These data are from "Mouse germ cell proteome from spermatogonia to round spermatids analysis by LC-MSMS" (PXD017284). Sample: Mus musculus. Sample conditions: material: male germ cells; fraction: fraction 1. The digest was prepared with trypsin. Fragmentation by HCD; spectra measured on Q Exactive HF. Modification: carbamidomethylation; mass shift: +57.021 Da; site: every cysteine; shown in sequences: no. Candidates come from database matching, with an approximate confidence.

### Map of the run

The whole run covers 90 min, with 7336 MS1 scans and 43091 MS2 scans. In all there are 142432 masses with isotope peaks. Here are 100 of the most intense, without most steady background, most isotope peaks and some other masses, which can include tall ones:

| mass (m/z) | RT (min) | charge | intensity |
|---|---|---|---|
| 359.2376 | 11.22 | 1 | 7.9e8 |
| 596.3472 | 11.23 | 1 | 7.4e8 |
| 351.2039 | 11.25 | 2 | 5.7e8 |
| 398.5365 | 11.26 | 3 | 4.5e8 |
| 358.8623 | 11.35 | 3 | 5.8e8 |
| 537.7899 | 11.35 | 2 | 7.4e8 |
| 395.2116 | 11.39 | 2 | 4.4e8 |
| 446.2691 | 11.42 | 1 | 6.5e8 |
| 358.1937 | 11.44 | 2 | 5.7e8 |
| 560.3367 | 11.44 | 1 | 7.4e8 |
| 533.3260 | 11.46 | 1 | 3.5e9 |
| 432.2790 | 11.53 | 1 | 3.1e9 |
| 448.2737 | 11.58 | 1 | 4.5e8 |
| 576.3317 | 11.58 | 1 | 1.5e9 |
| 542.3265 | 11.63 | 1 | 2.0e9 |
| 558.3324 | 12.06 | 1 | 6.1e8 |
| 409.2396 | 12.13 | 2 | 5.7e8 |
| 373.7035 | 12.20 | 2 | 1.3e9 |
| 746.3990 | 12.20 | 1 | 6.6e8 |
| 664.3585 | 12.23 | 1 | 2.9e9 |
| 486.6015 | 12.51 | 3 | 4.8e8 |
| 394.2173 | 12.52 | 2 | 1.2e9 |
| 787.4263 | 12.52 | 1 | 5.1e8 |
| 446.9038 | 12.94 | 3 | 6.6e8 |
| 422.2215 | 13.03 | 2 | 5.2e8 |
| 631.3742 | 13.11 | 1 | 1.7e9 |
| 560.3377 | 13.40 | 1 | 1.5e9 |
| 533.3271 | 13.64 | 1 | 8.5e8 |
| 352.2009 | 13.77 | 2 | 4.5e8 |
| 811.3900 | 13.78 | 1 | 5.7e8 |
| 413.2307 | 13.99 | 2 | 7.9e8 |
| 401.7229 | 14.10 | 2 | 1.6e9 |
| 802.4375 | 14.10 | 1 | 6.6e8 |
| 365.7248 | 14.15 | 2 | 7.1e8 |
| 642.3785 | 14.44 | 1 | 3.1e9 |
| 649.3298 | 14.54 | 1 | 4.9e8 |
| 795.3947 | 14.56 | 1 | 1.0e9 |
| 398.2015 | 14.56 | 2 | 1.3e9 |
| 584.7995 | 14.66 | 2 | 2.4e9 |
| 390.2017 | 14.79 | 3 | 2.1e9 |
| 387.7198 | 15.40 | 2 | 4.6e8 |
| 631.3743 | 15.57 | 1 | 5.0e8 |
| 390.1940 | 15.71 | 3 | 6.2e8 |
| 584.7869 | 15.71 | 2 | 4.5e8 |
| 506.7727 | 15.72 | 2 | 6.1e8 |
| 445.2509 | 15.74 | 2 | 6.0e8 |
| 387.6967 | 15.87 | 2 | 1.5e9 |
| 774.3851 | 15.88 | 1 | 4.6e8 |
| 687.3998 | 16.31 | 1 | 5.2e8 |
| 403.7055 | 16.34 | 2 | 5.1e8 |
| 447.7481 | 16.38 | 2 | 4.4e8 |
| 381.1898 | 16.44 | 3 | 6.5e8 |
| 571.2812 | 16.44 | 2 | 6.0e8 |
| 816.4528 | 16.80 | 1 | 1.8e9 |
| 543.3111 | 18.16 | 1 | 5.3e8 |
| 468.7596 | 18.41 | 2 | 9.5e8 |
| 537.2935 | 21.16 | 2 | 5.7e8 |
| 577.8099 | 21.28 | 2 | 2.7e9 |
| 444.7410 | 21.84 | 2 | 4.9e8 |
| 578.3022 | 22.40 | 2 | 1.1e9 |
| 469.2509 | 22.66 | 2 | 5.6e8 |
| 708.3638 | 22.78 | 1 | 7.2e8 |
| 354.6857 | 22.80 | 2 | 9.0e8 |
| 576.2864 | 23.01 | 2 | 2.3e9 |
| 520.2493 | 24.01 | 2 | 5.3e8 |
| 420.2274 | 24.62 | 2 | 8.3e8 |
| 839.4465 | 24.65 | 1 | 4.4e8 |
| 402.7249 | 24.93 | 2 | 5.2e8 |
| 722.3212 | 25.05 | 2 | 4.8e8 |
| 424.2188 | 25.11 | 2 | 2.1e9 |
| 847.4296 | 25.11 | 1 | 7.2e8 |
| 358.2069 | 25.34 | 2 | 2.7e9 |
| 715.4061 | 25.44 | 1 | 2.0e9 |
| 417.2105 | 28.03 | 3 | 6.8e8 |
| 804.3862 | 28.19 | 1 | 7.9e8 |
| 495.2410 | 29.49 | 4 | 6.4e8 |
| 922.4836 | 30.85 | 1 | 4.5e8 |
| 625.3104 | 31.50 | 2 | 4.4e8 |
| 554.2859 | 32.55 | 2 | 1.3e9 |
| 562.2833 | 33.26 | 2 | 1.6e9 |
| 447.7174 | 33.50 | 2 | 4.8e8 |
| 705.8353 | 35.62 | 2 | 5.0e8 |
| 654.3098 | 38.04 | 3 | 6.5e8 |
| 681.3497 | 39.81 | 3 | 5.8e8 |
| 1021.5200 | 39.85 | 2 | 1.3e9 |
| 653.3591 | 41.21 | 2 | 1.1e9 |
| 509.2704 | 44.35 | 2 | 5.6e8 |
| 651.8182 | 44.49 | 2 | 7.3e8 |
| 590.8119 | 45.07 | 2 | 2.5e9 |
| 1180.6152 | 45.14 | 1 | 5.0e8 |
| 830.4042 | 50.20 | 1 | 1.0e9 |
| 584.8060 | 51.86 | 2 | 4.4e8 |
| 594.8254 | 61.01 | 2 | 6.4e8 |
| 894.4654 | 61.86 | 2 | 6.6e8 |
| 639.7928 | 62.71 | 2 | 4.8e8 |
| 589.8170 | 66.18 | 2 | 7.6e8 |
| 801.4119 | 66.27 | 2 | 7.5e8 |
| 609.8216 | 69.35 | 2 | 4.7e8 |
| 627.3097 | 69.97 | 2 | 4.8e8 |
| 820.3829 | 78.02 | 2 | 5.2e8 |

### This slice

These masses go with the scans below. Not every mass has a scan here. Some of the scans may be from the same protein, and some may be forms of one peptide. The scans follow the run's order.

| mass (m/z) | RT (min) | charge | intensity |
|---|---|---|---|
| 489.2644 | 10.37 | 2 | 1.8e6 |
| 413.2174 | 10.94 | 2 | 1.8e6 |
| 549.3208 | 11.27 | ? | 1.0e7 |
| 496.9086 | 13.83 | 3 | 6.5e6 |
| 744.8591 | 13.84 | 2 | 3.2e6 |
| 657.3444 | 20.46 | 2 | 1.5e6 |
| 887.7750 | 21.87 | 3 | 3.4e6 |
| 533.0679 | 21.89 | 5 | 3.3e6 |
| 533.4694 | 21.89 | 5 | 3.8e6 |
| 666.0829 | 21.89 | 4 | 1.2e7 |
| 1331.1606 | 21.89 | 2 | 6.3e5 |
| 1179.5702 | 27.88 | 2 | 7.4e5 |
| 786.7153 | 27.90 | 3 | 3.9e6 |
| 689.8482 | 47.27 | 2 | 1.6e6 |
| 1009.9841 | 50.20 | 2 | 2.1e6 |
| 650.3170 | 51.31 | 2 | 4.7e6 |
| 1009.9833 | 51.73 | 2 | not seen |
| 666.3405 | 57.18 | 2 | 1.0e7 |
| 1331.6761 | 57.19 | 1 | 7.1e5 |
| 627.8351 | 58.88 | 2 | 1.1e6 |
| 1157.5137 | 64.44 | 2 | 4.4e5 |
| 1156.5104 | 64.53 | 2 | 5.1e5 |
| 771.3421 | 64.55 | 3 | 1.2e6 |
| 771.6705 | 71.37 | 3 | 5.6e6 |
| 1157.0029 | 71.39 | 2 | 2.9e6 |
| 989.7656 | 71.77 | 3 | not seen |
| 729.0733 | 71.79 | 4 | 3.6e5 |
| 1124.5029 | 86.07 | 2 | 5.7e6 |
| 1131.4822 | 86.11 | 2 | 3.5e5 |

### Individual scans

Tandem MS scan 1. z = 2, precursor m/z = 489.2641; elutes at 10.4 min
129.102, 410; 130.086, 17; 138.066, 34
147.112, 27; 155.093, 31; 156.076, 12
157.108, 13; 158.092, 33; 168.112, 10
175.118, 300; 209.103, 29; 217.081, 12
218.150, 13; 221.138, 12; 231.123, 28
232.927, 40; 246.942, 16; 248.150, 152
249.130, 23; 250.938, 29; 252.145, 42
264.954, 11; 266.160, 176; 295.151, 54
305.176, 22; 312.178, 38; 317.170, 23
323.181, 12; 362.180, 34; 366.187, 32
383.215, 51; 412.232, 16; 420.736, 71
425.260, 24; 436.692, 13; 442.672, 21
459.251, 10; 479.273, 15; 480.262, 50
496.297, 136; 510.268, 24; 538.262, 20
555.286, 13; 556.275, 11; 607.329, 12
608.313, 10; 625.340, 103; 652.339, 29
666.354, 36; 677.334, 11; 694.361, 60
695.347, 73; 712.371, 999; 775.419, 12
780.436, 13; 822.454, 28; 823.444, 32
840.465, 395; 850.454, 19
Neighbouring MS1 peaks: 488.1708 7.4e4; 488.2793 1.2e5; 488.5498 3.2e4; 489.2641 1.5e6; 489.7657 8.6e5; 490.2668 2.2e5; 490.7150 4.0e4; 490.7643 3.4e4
Annotated peaks:
ion	m/z
y1+ +R	175.12
y2+ +H	312.18
y3+ +A	383.22
y6+ +ETV	712.37
y7+ +K	840.47
y7++	420.74
b2+ +HK	266.16
b6+	666.35
y1-H2O+	157.11
y1-NH3+	158.09
y2-NH3+	295.15
y3-NH3+	366.19
y6-H2O+	694.36
y6-NH3+	695.35
y7-H2O+	822.45
y7-NH3+	823.44
b2-H2O+	248.15
precursor-H2O++	480.26
int. AH	209.10
Best hit: HKETVAHR
Reliability: moderate, 75%
Runners-up: none found

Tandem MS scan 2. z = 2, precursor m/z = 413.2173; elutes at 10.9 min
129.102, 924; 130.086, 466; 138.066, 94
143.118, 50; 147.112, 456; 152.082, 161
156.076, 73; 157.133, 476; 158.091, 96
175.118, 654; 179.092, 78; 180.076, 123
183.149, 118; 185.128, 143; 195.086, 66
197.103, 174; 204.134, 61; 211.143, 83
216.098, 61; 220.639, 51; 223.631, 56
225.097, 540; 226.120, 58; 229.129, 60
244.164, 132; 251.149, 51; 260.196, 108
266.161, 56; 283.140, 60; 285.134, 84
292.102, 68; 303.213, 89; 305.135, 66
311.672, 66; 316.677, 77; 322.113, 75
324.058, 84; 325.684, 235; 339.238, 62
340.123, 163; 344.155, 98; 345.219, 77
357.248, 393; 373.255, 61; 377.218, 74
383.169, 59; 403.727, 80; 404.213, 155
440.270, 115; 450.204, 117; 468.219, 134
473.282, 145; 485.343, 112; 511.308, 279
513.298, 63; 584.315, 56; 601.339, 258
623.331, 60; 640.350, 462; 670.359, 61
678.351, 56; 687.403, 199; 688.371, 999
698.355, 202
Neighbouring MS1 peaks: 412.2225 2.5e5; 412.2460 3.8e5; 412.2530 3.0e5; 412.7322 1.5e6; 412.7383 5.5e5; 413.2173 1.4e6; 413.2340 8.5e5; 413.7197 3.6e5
Annotated peaks:
ion	m/z
y1+ +R	175.12
y4+ +QVA	473.28
y5+ +Q	601.34
y6+ +S	688.37
b2+ +HS	225.10
y1-NH3+	158.09
y2-NH3+	229.13
y5-NH3+	584.32
y6-H2O+	670.36
a2+	197.10
precursor-H2O++	404.21
int. SQQ	344.16
Best hit: HSQQVAR
Reliability: very high, 99%
Runners-up: none found
From: Methionine synthase reductase (Mtrr, Q8C1A3)
Another precursor seems to contribute: HSDKPLK, charge 2, m/z 412.73; its peaks: y1+ 147.11, y2+ 260.20, b3+ 340.12, y3+ 357.25, b4+ 468.22, y4+ 485.34, b6+ 678.35, y6+ 687.40

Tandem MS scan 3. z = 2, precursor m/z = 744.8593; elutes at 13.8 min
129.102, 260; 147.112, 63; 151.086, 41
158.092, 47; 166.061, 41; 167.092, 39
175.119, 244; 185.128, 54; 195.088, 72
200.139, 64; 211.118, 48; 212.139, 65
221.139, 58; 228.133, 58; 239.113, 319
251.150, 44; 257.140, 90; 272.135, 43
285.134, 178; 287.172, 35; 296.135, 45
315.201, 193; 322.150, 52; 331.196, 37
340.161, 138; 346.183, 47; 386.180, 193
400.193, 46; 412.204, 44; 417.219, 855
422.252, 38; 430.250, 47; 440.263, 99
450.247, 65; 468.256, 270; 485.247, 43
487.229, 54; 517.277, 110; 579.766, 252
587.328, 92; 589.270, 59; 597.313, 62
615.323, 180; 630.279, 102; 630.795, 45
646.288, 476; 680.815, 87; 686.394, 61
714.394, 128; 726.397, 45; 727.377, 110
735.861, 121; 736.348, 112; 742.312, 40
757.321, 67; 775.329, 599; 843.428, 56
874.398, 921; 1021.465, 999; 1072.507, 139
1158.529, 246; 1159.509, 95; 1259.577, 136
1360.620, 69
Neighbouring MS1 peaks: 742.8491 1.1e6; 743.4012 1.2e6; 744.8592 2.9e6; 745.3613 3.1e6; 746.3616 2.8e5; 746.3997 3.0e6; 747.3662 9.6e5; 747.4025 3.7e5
Annotated peaks:
ion	m/z
y1+ +R	175.12
y3+ +GN	346.18
y4+ +A	417.22
y6+ +GD	589.27
y7+ +G	646.29
y8+ +E	775.33
y9+ +V	874.40
y10+ +F	1021.47
y11+ +H	1158.53
y11++	579.77
y12+ +T	1259.58
y13+ +T	1360.62
y13++	680.82
b3+ +KTT	331.20
b4+ +H	468.26
b5+ +F	615.32
b6+ +V	714.39
b7+ +E	843.43
b10+ +GGD	1072.51
y1-NH3+	158.09
y2-NH3+	272.14
y4-NH3+	400.19
y8-H2O+	757.32
b2-H2O+	212.14
b4-H2O+	450.25
b5-H2O+	597.31
a4+	440.26
a5+	587.33
a6+	686.39
precursor-H2O++	735.86
precursor-NH3++	736.35
int. TH-CO	211.12
int. TH	239.11
int. HF-CO	257.14
int. HF	285.13
int. TTH-H2O	322.15
int. TTH	340.16
int. THF	386.18
int. THFV	485.25
int. TTHF	487.23
Best hit: KTTHFVEGGDAGNR
Reliability: very high, 99%
Runners-up: none found
From: Large ribosomal subunit protein uL30 (Rpl7, P14148)

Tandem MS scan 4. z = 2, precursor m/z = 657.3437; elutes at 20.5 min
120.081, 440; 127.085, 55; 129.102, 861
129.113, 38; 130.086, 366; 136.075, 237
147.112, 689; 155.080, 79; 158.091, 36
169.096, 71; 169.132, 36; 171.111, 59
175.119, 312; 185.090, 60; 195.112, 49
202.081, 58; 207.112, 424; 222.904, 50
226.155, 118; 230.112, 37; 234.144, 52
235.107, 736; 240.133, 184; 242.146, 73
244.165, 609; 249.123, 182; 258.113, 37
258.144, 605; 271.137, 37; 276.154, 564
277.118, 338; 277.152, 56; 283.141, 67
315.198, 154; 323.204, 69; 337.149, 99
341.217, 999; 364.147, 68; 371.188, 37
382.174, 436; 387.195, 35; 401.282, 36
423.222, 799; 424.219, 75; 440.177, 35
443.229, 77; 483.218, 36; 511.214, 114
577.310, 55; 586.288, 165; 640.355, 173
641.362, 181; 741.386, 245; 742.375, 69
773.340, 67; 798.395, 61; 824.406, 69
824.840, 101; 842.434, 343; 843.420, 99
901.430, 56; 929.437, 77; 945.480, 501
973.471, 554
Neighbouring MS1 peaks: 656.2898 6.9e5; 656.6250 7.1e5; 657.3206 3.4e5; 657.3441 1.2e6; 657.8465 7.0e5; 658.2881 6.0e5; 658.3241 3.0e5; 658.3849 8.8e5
Annotated peaks:
ion	m/z
y1+ +K	147.11
y2+ +P	244.17
y3+ +P	341.22
b6+	741.39
b7+ +T	842.43
b8+ +M	973.47
y1-H2O+	129.10
y1-NH3+	130.09
y2-H2O+	226.16
a1+	129.11
a8+	945.48
Best hit: RIVEQDTMPPK
Reliability: very high, 99%
Runners-up: none found
From: Putative ATP-dependent RNA helicase Pl10 (D1Pas1, P16381) (or a close relative)

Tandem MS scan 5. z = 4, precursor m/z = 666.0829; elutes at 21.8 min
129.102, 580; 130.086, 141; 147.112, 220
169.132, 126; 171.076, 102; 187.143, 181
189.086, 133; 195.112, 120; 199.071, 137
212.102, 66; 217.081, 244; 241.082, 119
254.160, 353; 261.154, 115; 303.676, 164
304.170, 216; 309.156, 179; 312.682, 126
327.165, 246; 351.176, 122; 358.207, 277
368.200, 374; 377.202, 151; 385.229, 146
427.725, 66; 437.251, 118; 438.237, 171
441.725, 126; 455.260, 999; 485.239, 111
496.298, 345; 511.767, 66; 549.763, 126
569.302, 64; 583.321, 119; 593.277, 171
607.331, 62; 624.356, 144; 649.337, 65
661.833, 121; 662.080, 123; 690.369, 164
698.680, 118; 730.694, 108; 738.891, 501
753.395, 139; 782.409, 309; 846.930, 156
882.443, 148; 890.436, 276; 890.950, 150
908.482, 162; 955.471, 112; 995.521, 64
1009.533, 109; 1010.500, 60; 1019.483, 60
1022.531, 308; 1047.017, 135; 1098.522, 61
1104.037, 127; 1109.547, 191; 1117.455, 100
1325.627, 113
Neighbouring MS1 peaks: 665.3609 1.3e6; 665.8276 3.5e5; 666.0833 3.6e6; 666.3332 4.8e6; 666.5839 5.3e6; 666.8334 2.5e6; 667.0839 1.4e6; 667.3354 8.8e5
Annotated peaks:
ion	m/z
y1+ +K	147.11
y2+ +N	261.15
y3+ +P	358.21
y4+ +P	455.26
y5+ +N	569.30
y9+	1009.53
y10++ +R	583.32
y12++ +VD	690.37
y13++ +P	738.89
y14++ +S	782.41
y15++ +E	846.93
y16++ +S	890.44
y18++ +EE	1019.48
b2+ +RP	254.16
b3+ +N	368.20
b4+ +K	496.30
b5+ +Q	624.36
b5++	312.68
b6+ +E	753.40
b6++	377.20
b7+ +E	882.44
b7++	441.73
b8++ +S	485.24
b9+ +E	1098.52
b9++	549.76
b10++ +S	593.28
b18++	1047.02
b19++ +N	1104.04
y1-H2O+	129.10
y1-NH3+	130.09
y4-H2O+	437.25
y4-NH3+	438.24
b3-NH3+	351.18
b5-NH3+	607.33
b5-H2O++	303.68
b5-NH3++	304.17
precursor-NH3++++	661.83
int. ES-CO	189.09
int. PP	195.11
int. ES-H2O	199.07
int. PN	212.10
int. ES	217.08
int. NPP	309.16
precursor-NH3++++ isotope	662.08
Best hit: RPNKQEESESPVDRPLTENPPNK
Reliability: very high, 99%
Runners-up: none found
From: SRSF protein kinase 1 (Srpk1, O70551)

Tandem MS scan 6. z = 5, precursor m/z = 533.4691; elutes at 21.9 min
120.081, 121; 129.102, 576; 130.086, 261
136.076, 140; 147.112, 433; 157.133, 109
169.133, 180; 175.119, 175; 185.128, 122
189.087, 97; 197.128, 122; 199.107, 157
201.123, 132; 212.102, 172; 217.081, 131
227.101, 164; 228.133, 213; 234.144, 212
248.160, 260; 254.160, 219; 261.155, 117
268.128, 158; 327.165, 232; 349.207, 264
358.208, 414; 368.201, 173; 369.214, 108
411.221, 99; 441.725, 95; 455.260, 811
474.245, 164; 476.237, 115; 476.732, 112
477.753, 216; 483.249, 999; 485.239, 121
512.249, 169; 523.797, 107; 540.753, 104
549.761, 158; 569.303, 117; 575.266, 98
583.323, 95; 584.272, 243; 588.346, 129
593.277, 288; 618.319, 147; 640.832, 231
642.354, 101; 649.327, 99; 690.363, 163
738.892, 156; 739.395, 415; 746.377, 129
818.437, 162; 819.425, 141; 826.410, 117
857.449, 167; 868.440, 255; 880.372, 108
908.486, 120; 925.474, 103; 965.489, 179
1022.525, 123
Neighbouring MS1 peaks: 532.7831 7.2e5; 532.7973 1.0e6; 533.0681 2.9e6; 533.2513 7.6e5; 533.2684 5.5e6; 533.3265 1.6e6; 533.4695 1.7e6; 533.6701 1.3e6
Annotated peaks:
ion	m/z
y1+ +K	147.11
y2+ +N	261.16
y3+ +P	358.21
y4+ +P	455.26
y4++	228.13
y5+ +N	569.30
y10++	583.32
y11++ +D	640.83
y12++ +V	690.36
y13++ +P	738.89
b2+ +RP	254.16
b3+ +N	368.20
b7++	441.73
b8++ +S	485.24
b9++ +E	549.76
b10++ +S	593.28
y1-H2O+	129.10
y1-NH3+	130.09
b8-H2O++	476.24
b9-H2O++	540.75
b10-H2O++	584.27
y13++ isotope	739.40
Best hit: RPNKQEESESPVDRPLTENPPNK at M+2
Reliability: very high, 99%
Runners-up: none found
From: SRSF protein kinase 1 (Srpk1, O70551)

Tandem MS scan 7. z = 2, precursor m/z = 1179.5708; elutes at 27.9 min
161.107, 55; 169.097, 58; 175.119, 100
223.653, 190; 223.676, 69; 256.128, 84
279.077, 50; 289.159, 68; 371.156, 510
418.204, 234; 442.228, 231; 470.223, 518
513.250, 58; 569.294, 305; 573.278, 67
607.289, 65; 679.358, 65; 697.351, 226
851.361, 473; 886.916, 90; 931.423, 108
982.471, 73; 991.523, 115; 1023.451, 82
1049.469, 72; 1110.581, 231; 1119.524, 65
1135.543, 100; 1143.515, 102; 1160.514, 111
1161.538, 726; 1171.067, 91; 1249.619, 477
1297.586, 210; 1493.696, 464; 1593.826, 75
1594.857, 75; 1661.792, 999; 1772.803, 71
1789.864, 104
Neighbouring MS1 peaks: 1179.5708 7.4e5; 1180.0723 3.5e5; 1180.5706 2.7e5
Annotated peaks:
ion	m/z
y1+ +R	175.12
y2+ +N	289.16
y3+ +E	418.20
y8+	931.42
y10+ +TQ	1160.51
y11+ +H	1297.59
y13+ +PV	1493.70
y15+ +PA	1661.79
y16+ +Q	1789.86
b2+ +PA	169.10
b3+ +S	256.13
b4+ +D	371.16
b5+ +V	470.22
b6+ +V	569.29
b7+ +Q	697.35
y10-NH3+	1143.52
y16-NH3+	1772.80
y16-NH3++	886.92
a5+	442.23
precursor-NH3++	1171.07
Best hit: PASDVVQPAPVHTQGQVNDENR
Reliability: very high, 99%
Runners-up: none found
From: Protein LSM14 homolog B (Lsm14b, Q8CGC4)

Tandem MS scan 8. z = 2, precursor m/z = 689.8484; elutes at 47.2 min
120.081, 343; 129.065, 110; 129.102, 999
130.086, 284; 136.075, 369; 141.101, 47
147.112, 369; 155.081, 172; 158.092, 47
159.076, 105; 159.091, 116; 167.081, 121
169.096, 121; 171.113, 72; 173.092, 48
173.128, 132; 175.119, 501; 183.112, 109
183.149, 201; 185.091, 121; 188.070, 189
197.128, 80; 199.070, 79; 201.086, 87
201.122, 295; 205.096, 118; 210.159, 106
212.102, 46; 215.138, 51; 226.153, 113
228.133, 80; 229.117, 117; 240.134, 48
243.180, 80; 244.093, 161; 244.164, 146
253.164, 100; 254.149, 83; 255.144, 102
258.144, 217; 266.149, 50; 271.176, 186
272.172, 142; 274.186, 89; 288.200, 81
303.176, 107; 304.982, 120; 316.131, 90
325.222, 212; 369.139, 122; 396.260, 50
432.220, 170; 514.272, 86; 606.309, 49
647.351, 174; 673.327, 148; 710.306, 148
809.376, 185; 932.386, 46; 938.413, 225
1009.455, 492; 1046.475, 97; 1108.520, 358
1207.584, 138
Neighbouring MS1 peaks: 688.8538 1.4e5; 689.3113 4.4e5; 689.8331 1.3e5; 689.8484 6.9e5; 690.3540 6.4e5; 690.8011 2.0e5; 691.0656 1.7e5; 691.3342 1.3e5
Annotated peaks:
ion	m/z
y1+ +R	175.12
y3+ +QE	432.22
y5+ +YD	710.31
y6+ +V	809.38
y7+ +E	938.41
y8+ +A	1009.46
y9+ +V	1108.52
y10+ +V	1207.58
b2+ +(carb)-KV	271.18
y1-NH3+	158.09
b2-H2O+	253.16
b2-NH3+	254.15
a2+	243.18
Y immonium	136.08
Best hit: (carb)-KVVAEVYDQER
Reliability: high, 85%
Runners-up: none found
From: Poly(U)-binding-splicing factor PUF60 (Puf60, Q3UEB3)

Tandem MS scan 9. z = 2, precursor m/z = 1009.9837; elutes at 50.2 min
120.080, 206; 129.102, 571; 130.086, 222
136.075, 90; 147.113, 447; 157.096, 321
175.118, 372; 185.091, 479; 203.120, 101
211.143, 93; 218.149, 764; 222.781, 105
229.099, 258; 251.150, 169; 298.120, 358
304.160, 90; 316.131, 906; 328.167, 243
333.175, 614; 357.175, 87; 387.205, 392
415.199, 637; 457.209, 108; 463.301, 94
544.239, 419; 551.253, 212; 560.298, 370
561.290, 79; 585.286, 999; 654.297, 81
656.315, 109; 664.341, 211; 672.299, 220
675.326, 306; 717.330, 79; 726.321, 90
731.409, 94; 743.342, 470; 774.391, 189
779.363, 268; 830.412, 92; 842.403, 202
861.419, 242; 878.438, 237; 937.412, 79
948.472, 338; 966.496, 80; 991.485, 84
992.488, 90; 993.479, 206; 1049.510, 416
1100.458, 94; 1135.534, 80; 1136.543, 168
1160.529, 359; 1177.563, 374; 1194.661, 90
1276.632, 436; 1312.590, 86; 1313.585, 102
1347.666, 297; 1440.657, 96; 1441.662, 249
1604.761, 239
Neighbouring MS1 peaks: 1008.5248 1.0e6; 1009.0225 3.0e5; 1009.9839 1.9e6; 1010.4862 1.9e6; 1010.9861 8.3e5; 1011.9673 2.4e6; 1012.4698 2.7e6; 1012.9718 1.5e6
Annotated peaks:
ion	m/z
y1+ +K	147.11
y2+ +A	218.15
y3+ +N(deam)	333.18
y5+ +NL	560.30
y6+ +D	675.33
y7+ +V	774.39
y8+ +S	861.42
y10+ +TS	1049.51
y11+ +Q	1177.56
y12+ +V	1276.63
y13+ +A	1347.67
y15+ +EQ	1604.76
b2+ +SP	185.09
b3+ +M	316.13
b4+ +V	415.20
b5+ +E	544.24
b6+ +Q	672.30
b7+ +A	743.34
b8+ +V	842.40
y1-H2O+	129.10
y1-NH3+	130.09
y11-NH3+	1160.53
b3-H2O+	298.12
b14-H2O+	1441.66
a2+	157.10
a4+	387.21
int. PM	229.10
int. PMV	328.17
int. VEQ	357.18
int. PMVE	457.21
Best hit: SPMVEQAVQTSSVDNLN(deam)AK
Reliability: very high, 98%
Runners-up: none found
From: Protein LSM14 homolog B (Lsm14b, Q8CGC4)

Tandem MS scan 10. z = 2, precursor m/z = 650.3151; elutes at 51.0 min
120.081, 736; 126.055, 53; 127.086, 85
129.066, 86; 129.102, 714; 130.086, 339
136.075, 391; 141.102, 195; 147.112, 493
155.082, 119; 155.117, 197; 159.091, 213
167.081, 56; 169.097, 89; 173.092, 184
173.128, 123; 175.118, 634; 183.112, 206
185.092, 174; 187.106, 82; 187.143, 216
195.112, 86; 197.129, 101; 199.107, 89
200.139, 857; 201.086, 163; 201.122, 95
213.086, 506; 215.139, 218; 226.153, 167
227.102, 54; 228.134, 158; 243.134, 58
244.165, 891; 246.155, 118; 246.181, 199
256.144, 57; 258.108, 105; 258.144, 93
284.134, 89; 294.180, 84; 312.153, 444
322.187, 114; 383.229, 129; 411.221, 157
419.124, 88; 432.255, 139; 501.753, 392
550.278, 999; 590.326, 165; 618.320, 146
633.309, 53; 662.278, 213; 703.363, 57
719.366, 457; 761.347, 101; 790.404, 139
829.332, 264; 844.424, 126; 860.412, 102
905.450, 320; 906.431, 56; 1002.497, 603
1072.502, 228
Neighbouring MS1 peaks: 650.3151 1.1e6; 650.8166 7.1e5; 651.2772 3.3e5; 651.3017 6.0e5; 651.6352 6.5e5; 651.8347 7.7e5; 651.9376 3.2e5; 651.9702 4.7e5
Annotated peaks:
ion	m/z
y1+ +R	175.12
y5+	590.33
y6+ +E	719.37
y7+ +W	905.45
y8+ +P	1002.50
y8++	501.75
y9++ +P	550.28
b2+ +EA	201.09
a2+	173.09
W immonium	159.09
Best hit: EAPPWENTSLR
Reliability: very high, 99%
Runners-up: none found
From: Cyclin-G-associated kinase (Gak, Q99KY4)

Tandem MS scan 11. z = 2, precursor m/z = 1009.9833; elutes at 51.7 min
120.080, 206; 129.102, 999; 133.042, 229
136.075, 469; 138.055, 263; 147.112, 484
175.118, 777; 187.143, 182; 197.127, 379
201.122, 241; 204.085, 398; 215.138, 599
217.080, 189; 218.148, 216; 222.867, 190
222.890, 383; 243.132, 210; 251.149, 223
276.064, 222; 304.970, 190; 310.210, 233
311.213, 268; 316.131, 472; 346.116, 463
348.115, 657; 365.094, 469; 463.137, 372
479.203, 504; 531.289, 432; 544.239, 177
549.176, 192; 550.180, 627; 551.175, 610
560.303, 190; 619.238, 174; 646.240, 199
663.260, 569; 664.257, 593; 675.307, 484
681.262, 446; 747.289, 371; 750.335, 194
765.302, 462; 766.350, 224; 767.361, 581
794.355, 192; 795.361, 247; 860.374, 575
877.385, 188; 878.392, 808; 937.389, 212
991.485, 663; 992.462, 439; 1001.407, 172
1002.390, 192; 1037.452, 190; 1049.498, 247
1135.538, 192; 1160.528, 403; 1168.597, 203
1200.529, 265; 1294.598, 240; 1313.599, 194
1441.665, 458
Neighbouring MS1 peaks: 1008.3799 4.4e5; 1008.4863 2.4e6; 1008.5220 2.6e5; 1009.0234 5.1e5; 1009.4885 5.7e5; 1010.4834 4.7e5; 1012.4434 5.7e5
Annotated peaks:
ion	m/z
y1+ +K	147.11
y2+ +A	218.15
y5+ +N(deam)LN	560.30
y10+	1049.50
b3+ +SPM	316.13
b5+ +VE	544.24
y1-H2O+	129.10
y2-NH3+	201.12
y11-NH3+	1160.53
b14-H2O+	1441.67
Best hit: SPMVEQAVQTSSVDN(deam)LNAK
Reliability: very low, 30%
Runners-up: SPMVEQAVQTSSVDNLN(deam)AK (very low, 30%)
Same sequence; the site is what is uncertain.
From: Protein LSM14 homolog B (Lsm14b, Q8CGC4), if the peptide is right

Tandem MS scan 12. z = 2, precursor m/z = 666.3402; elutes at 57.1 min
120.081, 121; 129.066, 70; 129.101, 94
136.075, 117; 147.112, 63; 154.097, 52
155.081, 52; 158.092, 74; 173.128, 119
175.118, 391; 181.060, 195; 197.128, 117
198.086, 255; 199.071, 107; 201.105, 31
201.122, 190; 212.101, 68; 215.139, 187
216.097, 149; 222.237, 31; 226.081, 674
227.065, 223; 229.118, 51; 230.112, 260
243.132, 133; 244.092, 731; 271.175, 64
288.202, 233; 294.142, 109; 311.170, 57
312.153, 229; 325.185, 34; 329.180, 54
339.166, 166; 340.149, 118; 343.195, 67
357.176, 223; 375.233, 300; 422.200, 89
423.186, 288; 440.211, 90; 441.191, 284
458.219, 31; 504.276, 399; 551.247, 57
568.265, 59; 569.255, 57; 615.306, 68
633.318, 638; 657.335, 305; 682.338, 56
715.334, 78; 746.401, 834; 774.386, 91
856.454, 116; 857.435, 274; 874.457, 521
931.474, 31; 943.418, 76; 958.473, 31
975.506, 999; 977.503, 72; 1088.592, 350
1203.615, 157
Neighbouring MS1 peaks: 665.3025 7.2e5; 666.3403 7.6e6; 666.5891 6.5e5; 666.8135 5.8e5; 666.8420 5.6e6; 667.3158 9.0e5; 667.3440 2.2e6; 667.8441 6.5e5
Annotated peaks:
ion	m/z
y1+ +R	175.12
y2+ +I	288.20
y3+ +S	375.23
y4+ +E	504.28
y5+ +E	633.32
y6+ +L	746.40
y7+ +Q	874.46
y8+ +T	975.51
y9+ +I	1088.59
y10+ +D	1203.62
b2+ +QD	244.09
b3+ +I	357.18
b4+ +T	458.22
y1-NH3+	158.09
y2-NH3+	271.18
y5-H2O+	615.31
y7-H2O+	856.45
y7-NH3+	857.44
y8-NH3+	958.47
b2-H2O+	226.08
b2-NH3+	227.07
b3-H2O+	339.17
b3-NH3+	340.15
b4-H2O+	440.21
b4-NH3+	441.19
b5-H2O+	568.27
b5-NH3+	569.26
b6-NH3+	682.34
a2+	216.10
a3+	329.18
precursor-H2O++	657.34
int. SI-CO	173.13
int. IT-H2O	197.13
int. SI	201.12
int. TQ-H2O	212.10
int. IT	215.14
int. DI	229.12
int. TQ	230.11
int. LE	243.13
int. ITQ-H2O	325.19
int. ITQ	343.20
Best hit: QDITQLEESIR
Reliability: very high, 99%
Runners-up: none found
From: SRSF protein kinase 1 (Srpk1, O70551)

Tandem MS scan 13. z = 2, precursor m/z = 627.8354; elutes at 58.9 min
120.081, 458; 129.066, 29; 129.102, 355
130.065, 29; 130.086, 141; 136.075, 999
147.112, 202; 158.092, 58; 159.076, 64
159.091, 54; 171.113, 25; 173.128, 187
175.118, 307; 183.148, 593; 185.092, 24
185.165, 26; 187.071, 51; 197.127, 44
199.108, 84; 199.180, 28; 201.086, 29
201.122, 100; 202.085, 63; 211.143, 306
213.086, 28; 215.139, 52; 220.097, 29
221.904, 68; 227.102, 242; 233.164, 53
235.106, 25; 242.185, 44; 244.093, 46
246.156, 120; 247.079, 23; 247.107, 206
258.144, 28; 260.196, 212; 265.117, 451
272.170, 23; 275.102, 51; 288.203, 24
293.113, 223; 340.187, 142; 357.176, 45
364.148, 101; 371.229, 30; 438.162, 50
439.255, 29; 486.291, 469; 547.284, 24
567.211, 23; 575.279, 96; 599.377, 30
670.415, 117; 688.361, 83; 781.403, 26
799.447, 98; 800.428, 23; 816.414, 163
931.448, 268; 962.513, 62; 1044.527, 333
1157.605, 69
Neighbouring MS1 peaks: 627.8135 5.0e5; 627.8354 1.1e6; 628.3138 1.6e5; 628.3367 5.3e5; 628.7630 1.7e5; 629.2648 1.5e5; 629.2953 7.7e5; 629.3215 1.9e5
Annotated peaks:
ion	m/z
y1+ +R	175.12
y2+ +A	246.16
y5+ +AEE	575.28
y6+ +L	688.36
y7+ +Q	816.41
y8+ +D	931.45
y9+ +I	1044.53
y10+ +I	1157.61
b2+ +PI	211.14
b4+ +ID	439.26
y1-NH3+	158.09
a2+	183.15
int. IDQ	357.18
Best hit: PIIDQLAEEAR
Reliability: very high, 99%
Runners-up: none found
From: Poly(U)-binding-splicing factor PUF60 (Puf60, Q3UEB3)

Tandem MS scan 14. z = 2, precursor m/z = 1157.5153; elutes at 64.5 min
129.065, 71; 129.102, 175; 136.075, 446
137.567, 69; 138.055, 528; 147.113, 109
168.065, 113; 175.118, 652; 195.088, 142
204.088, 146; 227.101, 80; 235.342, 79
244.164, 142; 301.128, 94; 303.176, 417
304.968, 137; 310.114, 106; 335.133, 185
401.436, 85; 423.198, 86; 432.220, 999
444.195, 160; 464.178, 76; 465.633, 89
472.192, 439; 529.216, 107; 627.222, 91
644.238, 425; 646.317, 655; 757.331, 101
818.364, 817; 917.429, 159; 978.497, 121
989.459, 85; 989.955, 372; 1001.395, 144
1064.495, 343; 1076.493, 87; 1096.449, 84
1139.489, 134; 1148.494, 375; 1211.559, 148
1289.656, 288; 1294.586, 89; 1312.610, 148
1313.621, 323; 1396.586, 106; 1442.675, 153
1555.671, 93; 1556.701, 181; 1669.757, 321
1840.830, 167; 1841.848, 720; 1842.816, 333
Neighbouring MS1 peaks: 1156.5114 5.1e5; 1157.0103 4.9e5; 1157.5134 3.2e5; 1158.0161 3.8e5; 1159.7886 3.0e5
Annotated peaks:
ion	m/z
y1+ +R	175.12
y3+ +GA	303.18
y4+ +E	432.22
y6+ +VD	646.32
y8+ +GD	818.36
y9+ +V	917.43
y10+ +F	1064.50
y11+ +F	1211.56
y12+ +T	1312.61
y17+	1840.83
y18++ +H	989.46
b3+ +NGY	335.13
b4+ +H	472.19
b5+ +G	529.22
b6+ +D	644.24
b7+ +L	757.33
y12-H2O+	1294.59
b6-NH3+	627.22
a4+	444.20
int. GA	129.07
int. HG	195.09
int. YH	301.13
int. HGD	310.11
int. HGDL	423.20
Y immonium	136.08
y18++ isotope	989.96
y12+ isotope	1313.62
y17+ isotope	1841.85
Best hit: NGYHGDLNETFFVGDVDEGAR at M+2
Reliability: high, 90%
Runners-up: NGYHGDLN(deam)ETFFVGDVDEGAR at M+1 (very low, 10%)
Either deamidation, or the instrument picked a heavier isotope.
From: Methionine aminopeptidase 1 (Metap1, Q8BP48)

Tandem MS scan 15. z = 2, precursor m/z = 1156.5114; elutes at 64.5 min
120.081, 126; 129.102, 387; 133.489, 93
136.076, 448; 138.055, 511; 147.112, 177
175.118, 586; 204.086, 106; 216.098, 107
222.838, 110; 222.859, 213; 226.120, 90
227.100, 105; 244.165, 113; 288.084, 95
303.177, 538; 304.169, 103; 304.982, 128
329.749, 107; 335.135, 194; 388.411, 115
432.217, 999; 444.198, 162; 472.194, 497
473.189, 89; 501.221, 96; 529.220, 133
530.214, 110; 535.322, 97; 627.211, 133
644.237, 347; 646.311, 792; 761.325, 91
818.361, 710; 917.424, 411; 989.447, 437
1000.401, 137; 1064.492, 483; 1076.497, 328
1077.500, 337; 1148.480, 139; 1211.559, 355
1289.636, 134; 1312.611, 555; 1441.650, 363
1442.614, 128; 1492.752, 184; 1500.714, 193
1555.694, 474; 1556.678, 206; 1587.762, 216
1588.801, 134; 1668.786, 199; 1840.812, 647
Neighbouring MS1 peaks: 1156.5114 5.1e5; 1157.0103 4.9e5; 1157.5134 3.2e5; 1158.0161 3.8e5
Annotated peaks:
ion	m/z
y1+ +R	175.12
y3+ +GA	303.18
y4+ +E	432.22
y6+ +VD	646.31
y7+ +D	761.33
y8+ +G	818.36
y9+ +V	917.42
y10+ +F	1064.49
y11+ +F	1211.56
y12+ +T	1312.61
y13+ +E	1441.65
y14+ +N	1555.69
y15+ +L	1668.79
y17+ +GD	1840.81
y18++ +H	989.45
b3+ +NGY	335.14
b4+ +H	472.19
b5+ +G	529.22
b6+ +D	644.24
b9+ +LNE	1000.40
y5-NH3+	530.21
b6-NH3+	627.21
a4+	444.20
a5+	501.22
F immonium	120.08
Y immonium	136.08
Best hit: NGYHGDLNETFFVGDVDEGAR
Reliability: very high, 99%
Runners-up: none found
From: Methionine aminopeptidase 1 (Metap1, Q8BP48)

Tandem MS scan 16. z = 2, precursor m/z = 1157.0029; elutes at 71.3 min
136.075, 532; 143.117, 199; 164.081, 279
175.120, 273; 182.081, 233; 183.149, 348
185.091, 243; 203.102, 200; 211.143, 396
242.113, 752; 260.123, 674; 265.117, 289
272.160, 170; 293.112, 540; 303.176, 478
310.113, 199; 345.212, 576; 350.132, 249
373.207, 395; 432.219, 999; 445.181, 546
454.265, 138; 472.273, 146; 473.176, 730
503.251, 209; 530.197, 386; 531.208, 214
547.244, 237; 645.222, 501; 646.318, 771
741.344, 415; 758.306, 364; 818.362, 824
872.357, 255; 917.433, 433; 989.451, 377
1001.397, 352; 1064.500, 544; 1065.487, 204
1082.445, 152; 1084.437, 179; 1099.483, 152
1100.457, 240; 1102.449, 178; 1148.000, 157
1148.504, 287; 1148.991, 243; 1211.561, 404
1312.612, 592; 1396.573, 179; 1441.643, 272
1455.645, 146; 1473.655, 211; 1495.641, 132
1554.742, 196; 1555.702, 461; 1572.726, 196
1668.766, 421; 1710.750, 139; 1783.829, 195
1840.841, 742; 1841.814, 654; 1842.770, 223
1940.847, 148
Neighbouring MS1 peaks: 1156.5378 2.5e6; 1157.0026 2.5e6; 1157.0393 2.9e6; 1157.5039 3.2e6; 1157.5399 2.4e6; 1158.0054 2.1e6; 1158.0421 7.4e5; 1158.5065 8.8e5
Relative to scan 15, the neutral mass is about 0.98 Da heavier. Recurring here: that scan's y10+, y11+, y12+, y13+, y14+, y15+, y17+ and y18++. Shifted by that mass: that scan's b4+ to 473.18, b5+ to 530.20, b6+ to 645.22, b9+ to 1001.40.
Annotated peaks:
ion	m/z
y1+ +R	175.12
y3+ +GA	303.18
y4+ +E	432.22
y5+ +D	547.24
y6+ +V	646.32
y8+ +GD	818.36
y9+ +V	917.43
y10+ +F	1064.50
y11+ +F	1211.56
y12+ +T	1312.61
y13+ +E	1441.64
y14+ +N	1555.70
y15+ +L	1668.77
y16+ +D	1783.83
y17+ +G	1840.84
y18++ +H	989.45
y20++ +GY	1099.48
b4+	473.18
b5+ +G	530.20
b6+ +D	645.22
b7+ +L	758.31
b8+ +N	872.36
b9+ +E	1001.40
b10+ +T	1102.45
b12+ +FF	1396.57
b13+ +V	1495.64
b10-H2O+	1084.44
a4+	445.18
precursor-H2O++	1148.00
precursor-NH3++	1148.50
int. HGD	310.11
Y immonium	136.08
Best hit: N(deam)GYHGDLNETFFVGDVDEGAR
Reliability: very high, 99%
Runners-up: none found
From: Methionine aminopeptidase 1 (Metap1, Q8BP48)

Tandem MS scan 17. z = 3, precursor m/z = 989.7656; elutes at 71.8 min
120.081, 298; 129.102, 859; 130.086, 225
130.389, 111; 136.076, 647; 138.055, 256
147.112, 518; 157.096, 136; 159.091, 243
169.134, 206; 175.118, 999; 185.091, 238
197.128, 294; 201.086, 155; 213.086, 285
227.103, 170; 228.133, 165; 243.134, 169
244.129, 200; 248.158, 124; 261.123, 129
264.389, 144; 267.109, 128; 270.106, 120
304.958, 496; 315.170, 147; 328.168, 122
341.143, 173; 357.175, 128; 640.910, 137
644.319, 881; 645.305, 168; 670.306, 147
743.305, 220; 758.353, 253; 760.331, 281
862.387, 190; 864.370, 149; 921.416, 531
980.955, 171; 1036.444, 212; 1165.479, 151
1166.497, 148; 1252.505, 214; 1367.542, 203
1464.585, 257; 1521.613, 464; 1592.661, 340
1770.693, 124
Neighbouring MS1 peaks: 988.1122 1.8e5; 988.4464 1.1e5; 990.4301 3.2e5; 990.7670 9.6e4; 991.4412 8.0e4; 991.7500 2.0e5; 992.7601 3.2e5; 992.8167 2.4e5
Annotated peaks:
ion	m/z
y1+ +R	175.12
y5+	644.32
y6+ +N	758.35
y7+ +Y	921.42
y8+ +D	1036.44
y9+ +E	1165.48
y10+ +S	1252.51
y11+ +D	1367.54
y12+ +P	1464.59
y13+ +G	1521.61
y14+ +A	1592.66
b7+	760.33
b7-NH3+	743.31
int. GV-CO	129.10
int. GV	157.10
int. VP-CO	169.13
int. PD-CO	185.09
int. VP	197.13
int. PD	213.09
int. GVA	228.13
int. GPD	270.11
int. AGPD	341.14
Y immonium	136.08
W immonium	159.09
Best hit: MSAQENVPVM(ox)NGVAGPDSEDYNPWADR at M+2
Reliability: moderate, 75%
Runners-up: MSAQENVPVM(ox)N(deam)GVAGPDSEDYNPWADR at M+1 (very low, 10%)
Either deamidation, or the instrument picked a heavier isotope.
From: BAR/IMD domain-containing adapter protein 2 (Baiap2, Q8BKX1)

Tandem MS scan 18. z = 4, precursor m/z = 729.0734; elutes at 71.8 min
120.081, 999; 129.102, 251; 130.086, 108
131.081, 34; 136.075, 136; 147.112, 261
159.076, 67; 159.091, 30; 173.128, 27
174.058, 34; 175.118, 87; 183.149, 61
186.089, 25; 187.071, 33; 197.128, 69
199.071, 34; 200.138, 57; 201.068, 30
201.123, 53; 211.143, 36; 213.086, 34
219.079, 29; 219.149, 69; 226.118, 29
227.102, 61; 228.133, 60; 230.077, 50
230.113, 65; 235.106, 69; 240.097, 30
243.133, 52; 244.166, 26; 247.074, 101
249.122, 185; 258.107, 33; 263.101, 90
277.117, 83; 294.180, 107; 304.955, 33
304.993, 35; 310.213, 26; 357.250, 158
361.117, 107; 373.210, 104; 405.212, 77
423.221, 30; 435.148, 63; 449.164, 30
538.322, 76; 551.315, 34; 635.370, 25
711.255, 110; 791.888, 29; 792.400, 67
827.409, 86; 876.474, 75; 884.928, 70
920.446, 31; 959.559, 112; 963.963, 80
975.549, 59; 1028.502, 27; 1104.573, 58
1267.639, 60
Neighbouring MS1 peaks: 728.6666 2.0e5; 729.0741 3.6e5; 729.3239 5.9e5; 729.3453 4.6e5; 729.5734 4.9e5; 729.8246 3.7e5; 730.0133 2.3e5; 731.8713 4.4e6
Annotated peaks:
ion	m/z
y1+ +K	147.11
y2+ +F	294.18
y3+ +E	423.22
y4+ +K	551.32
y12++	791.89
y13++ +A	827.41
y14++ +N(deam)	884.93
y15++ +A	920.45
y16++ +S	963.96
b2+ +FE	277.12
b4+ +GD	449.16
b6+ +FD	711.26
y1-H2O+	129.10
y1-NH3+	130.09
y3-H2O+	405.21
a2+	249.12
int. SA-CO	131.08
int. SA	159.08
int. EG	187.07
int. DF-CO	235.11
int. EL	243.13
int. AN(deam)A	258.11
int. DF	263.10
int. GDFD	435.15
F immonium	120.08
Best hit: FEGDFDFESAN(deam)AQFNREELDKEFK
Reliability: very high, 98%
Runners-up: none found
From: Protein LSM14 homolog B (Lsm14b, Q8CGC4)

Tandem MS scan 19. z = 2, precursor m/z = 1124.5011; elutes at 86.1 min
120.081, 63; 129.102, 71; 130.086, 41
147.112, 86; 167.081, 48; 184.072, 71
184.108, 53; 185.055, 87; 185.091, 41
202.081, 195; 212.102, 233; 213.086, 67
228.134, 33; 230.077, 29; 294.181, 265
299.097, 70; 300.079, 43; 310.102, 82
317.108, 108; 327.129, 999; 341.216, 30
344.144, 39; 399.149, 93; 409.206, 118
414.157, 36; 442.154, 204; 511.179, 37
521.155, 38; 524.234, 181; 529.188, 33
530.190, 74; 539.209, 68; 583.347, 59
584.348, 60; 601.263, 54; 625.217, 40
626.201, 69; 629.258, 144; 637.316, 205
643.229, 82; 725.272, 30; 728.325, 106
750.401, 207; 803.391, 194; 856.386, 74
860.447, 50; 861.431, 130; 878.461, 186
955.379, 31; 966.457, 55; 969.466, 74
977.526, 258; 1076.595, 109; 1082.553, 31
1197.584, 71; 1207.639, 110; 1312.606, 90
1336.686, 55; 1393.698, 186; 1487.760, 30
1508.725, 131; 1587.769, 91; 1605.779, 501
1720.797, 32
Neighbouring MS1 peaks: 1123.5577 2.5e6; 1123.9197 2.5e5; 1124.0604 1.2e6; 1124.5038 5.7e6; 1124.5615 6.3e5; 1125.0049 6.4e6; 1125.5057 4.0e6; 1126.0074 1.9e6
Annotated peaks:
ion	m/z
y1+ +K	147.11
y2+ +F	294.18
y3+ +D	409.21
y4+ +D	524.23
y5+ +L	637.32
y6+ +L	750.40
y7+ +Q	878.46
y8+ +V	977.53
y9+ +V	1076.60
y10+ +M	1207.64
y11+ +E	1336.69
y12+ +G	1393.70
y13+ +N(deam)	1508.73
y14+ +P	1605.78
y14++	803.39
y15+ +D	1720.80
y17++ +PN	966.46
b2+ +NS	202.08
b3+ +D	317.11
b4+ +P	414.16
b6+ +ND	643.23
y1-H2O+	129.10
y1-NH3+	130.09
y7-H2O+	860.45
y7-NH3+	861.43
y14-H2O+	1587.77
b2-H2O+	184.07
b2-NH3+	185.06
b3-H2O+	299.10
b3-NH3+	300.08
b5-NH3+	511.18
b6-H2O+	625.22
b6-NH3+	626.20
int. PN-CO	184.11
int. DP-CO	185.09
int. PN	212.10
int. DP	213.09
int. VQ	228.13
int. ND	230.08
int. DPN	327.13
int. VQL	341.22
int. LDD	344.14
int. PN(deam)GE	399.15
int. DPND	442.15
int. PN(deam)GEM	530.19
int. PNDPN(deam)	539.21
int. PN(deam)GEMV	629.26
F immonium	120.08
Best hit: NSDPNDPN(deam)GEMVVQLLDDFK
Reliability: very high, 99%
Runners-up: none found
From: SRSF protein kinase 1 (Srpk1, O70551)

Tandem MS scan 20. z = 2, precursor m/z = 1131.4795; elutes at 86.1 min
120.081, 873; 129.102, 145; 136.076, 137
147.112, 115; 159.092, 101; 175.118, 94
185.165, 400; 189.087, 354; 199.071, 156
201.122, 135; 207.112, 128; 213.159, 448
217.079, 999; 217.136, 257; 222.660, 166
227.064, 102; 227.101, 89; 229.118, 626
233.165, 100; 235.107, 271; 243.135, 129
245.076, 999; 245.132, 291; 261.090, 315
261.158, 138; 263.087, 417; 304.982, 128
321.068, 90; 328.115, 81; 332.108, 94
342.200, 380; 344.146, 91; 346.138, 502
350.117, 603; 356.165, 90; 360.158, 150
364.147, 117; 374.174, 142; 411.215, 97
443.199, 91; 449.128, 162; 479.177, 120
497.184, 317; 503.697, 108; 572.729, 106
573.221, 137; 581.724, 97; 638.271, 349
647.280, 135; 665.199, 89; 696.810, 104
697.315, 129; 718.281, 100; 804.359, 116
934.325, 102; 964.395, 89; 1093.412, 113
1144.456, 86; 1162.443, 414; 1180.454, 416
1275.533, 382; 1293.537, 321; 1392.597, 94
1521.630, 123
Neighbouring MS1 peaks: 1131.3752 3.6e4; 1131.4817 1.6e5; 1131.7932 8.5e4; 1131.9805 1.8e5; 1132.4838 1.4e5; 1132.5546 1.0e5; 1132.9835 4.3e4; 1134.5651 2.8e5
Annotated peaks:
ion	m/z
y2+ +ED	263.09
y3+ +S	350.12
y4+ +F	497.18
b2+ +LV	213.16
b3+ +E	342.20
b9+	1093.41
b10+ +S	1180.45
b11+ +L	1293.54
b12+ +V	1392.60
y2-H2O+	245.08
y3-H2O+	332.11
y4-H2O+	479.18
b10-H2O+	1162.44
b11-H2O+	1275.53
a2+	185.17
int. ES-CO	189.09
int. ES-H2O	199.07
int. SL	201.12
int. FS-CO	207.11
int. ES	217.08
int. MI-CO	217.14
int. VE	229.12
int. IF-CO	233.17
int. FS	235.11
int. MI	245.13
int. EM	261.09
int. IF	261.16
int. CC	321.07
int. FSE-H2O	346.14
int. VEM	360.16
int. FSE	364.15
int. EMI	374.17
int. CCQ	449.13
F immonium	120.08
Best hit: LVESECCQSSLVEMIFSED
Reliability: very high, 99%
Runners-up: none found
From: Thioredoxin domain-containing protein 17 (Txndc17, Q9CQM5)

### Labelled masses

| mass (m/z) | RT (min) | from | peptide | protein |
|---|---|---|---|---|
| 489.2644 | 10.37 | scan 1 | HKETVAHR (uncertain) | - |
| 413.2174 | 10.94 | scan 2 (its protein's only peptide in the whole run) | HSQQVAR | Mtrr (rests on one peptide) |
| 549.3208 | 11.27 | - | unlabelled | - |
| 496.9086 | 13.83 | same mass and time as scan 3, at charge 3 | KTTHFVEGGDAGNR | Rpl7 |
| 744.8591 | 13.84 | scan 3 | KTTHFVEGGDAGNR | Rpl7 |
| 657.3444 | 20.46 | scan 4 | RIVEQDTMPPK | D1Pas1 (or a close relative) |
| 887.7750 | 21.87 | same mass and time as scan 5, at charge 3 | RPNKQEESESPVDRPLTENPPNK | Srpk1 |
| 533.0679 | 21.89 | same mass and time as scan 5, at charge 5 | RPNKQEESESPVDRPLTENPPNK | Srpk1 |
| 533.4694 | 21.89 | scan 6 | RPNKQEESESPVDRPLTENPPNK at M+2 | Srpk1 |
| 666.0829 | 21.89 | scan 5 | RPNKQEESESPVDRPLTENPPNK | Srpk1 |
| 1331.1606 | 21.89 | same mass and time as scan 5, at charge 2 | RPNKQEESESPVDRPLTENPPNK | Srpk1 |
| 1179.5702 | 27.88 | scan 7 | PASDVVQPAPVHTQGQVNDENR | Lsm14b |
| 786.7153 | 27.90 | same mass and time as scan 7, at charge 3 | PASDVVQPAPVHTQGQVNDENR | Lsm14b |
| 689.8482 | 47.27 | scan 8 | (carb)-KVVAEVYDQER | Puf60 |
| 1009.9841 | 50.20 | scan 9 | SPMVEQAVQTSSVDNLN(deam)AK | Lsm14b |
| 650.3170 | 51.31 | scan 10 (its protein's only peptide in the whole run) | EAPPWENTSLR | Gak (rests on one peptide) |
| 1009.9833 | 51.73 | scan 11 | SPMVEQAVQTSSVDN(deam)LNAK (only a guess) | Lsm14b, if the peptide is right |
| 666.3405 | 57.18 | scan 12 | QDITQLEESIR | Srpk1 |
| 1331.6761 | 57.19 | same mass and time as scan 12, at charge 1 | QDITQLEESIR | Srpk1 |
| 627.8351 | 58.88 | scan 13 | PIIDQLAEEAR | Puf60 |
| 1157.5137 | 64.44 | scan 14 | NGYHGDLNETFFVGDVDEGAR at M+2 | Metap1 |
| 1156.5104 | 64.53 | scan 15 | NGYHGDLNETFFVGDVDEGAR | Metap1 |
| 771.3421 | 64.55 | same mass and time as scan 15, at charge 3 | NGYHGDLNETFFVGDVDEGAR | Metap1 |
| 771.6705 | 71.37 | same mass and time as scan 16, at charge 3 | N(deam)GYHGDLNETFFVGDVDEGAR | Metap1 |
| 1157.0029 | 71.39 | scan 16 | N(deam)GYHGDLNETFFVGDVDEGAR | Metap1 |
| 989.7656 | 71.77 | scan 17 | MSAQENVPVM(ox)NGVAGPDSEDYNPWADR at M+2 (uncertain) | Baiap2 |
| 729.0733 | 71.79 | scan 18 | FEGDFDFESAN(deam)AQFNREELDKEFK | Lsm14b |
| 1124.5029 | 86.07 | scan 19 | NSDPNDPN(deam)GEMVVQLLDDFK | Srpk1 |
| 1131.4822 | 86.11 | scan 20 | LVESECCQSSLVEMIFSED | Txndc17 |

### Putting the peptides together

- Scans 5, 6, 12 and 19: 3 peptides of SRSF protein kinase 1 (Srpk1, O70551). These scans cover residues 133-152, 302-324 and 435-445 of its 648 residues.
- Scans 7, 9 and 18: 3 peptides of Protein LSM14 homolog B (Lsm14b, Q8CGC4). These scans cover residues 154-172, 196-217 and 249-272 of its 385 residues. Scan 11 may belong here too.
- Scans 8 and 13: 2 peptides of Poly(U)-binding-splicing factor PUF60 (Puf60, Q3UEB3). These scans cover residues 218-228 and 546-556 of its 564 residues.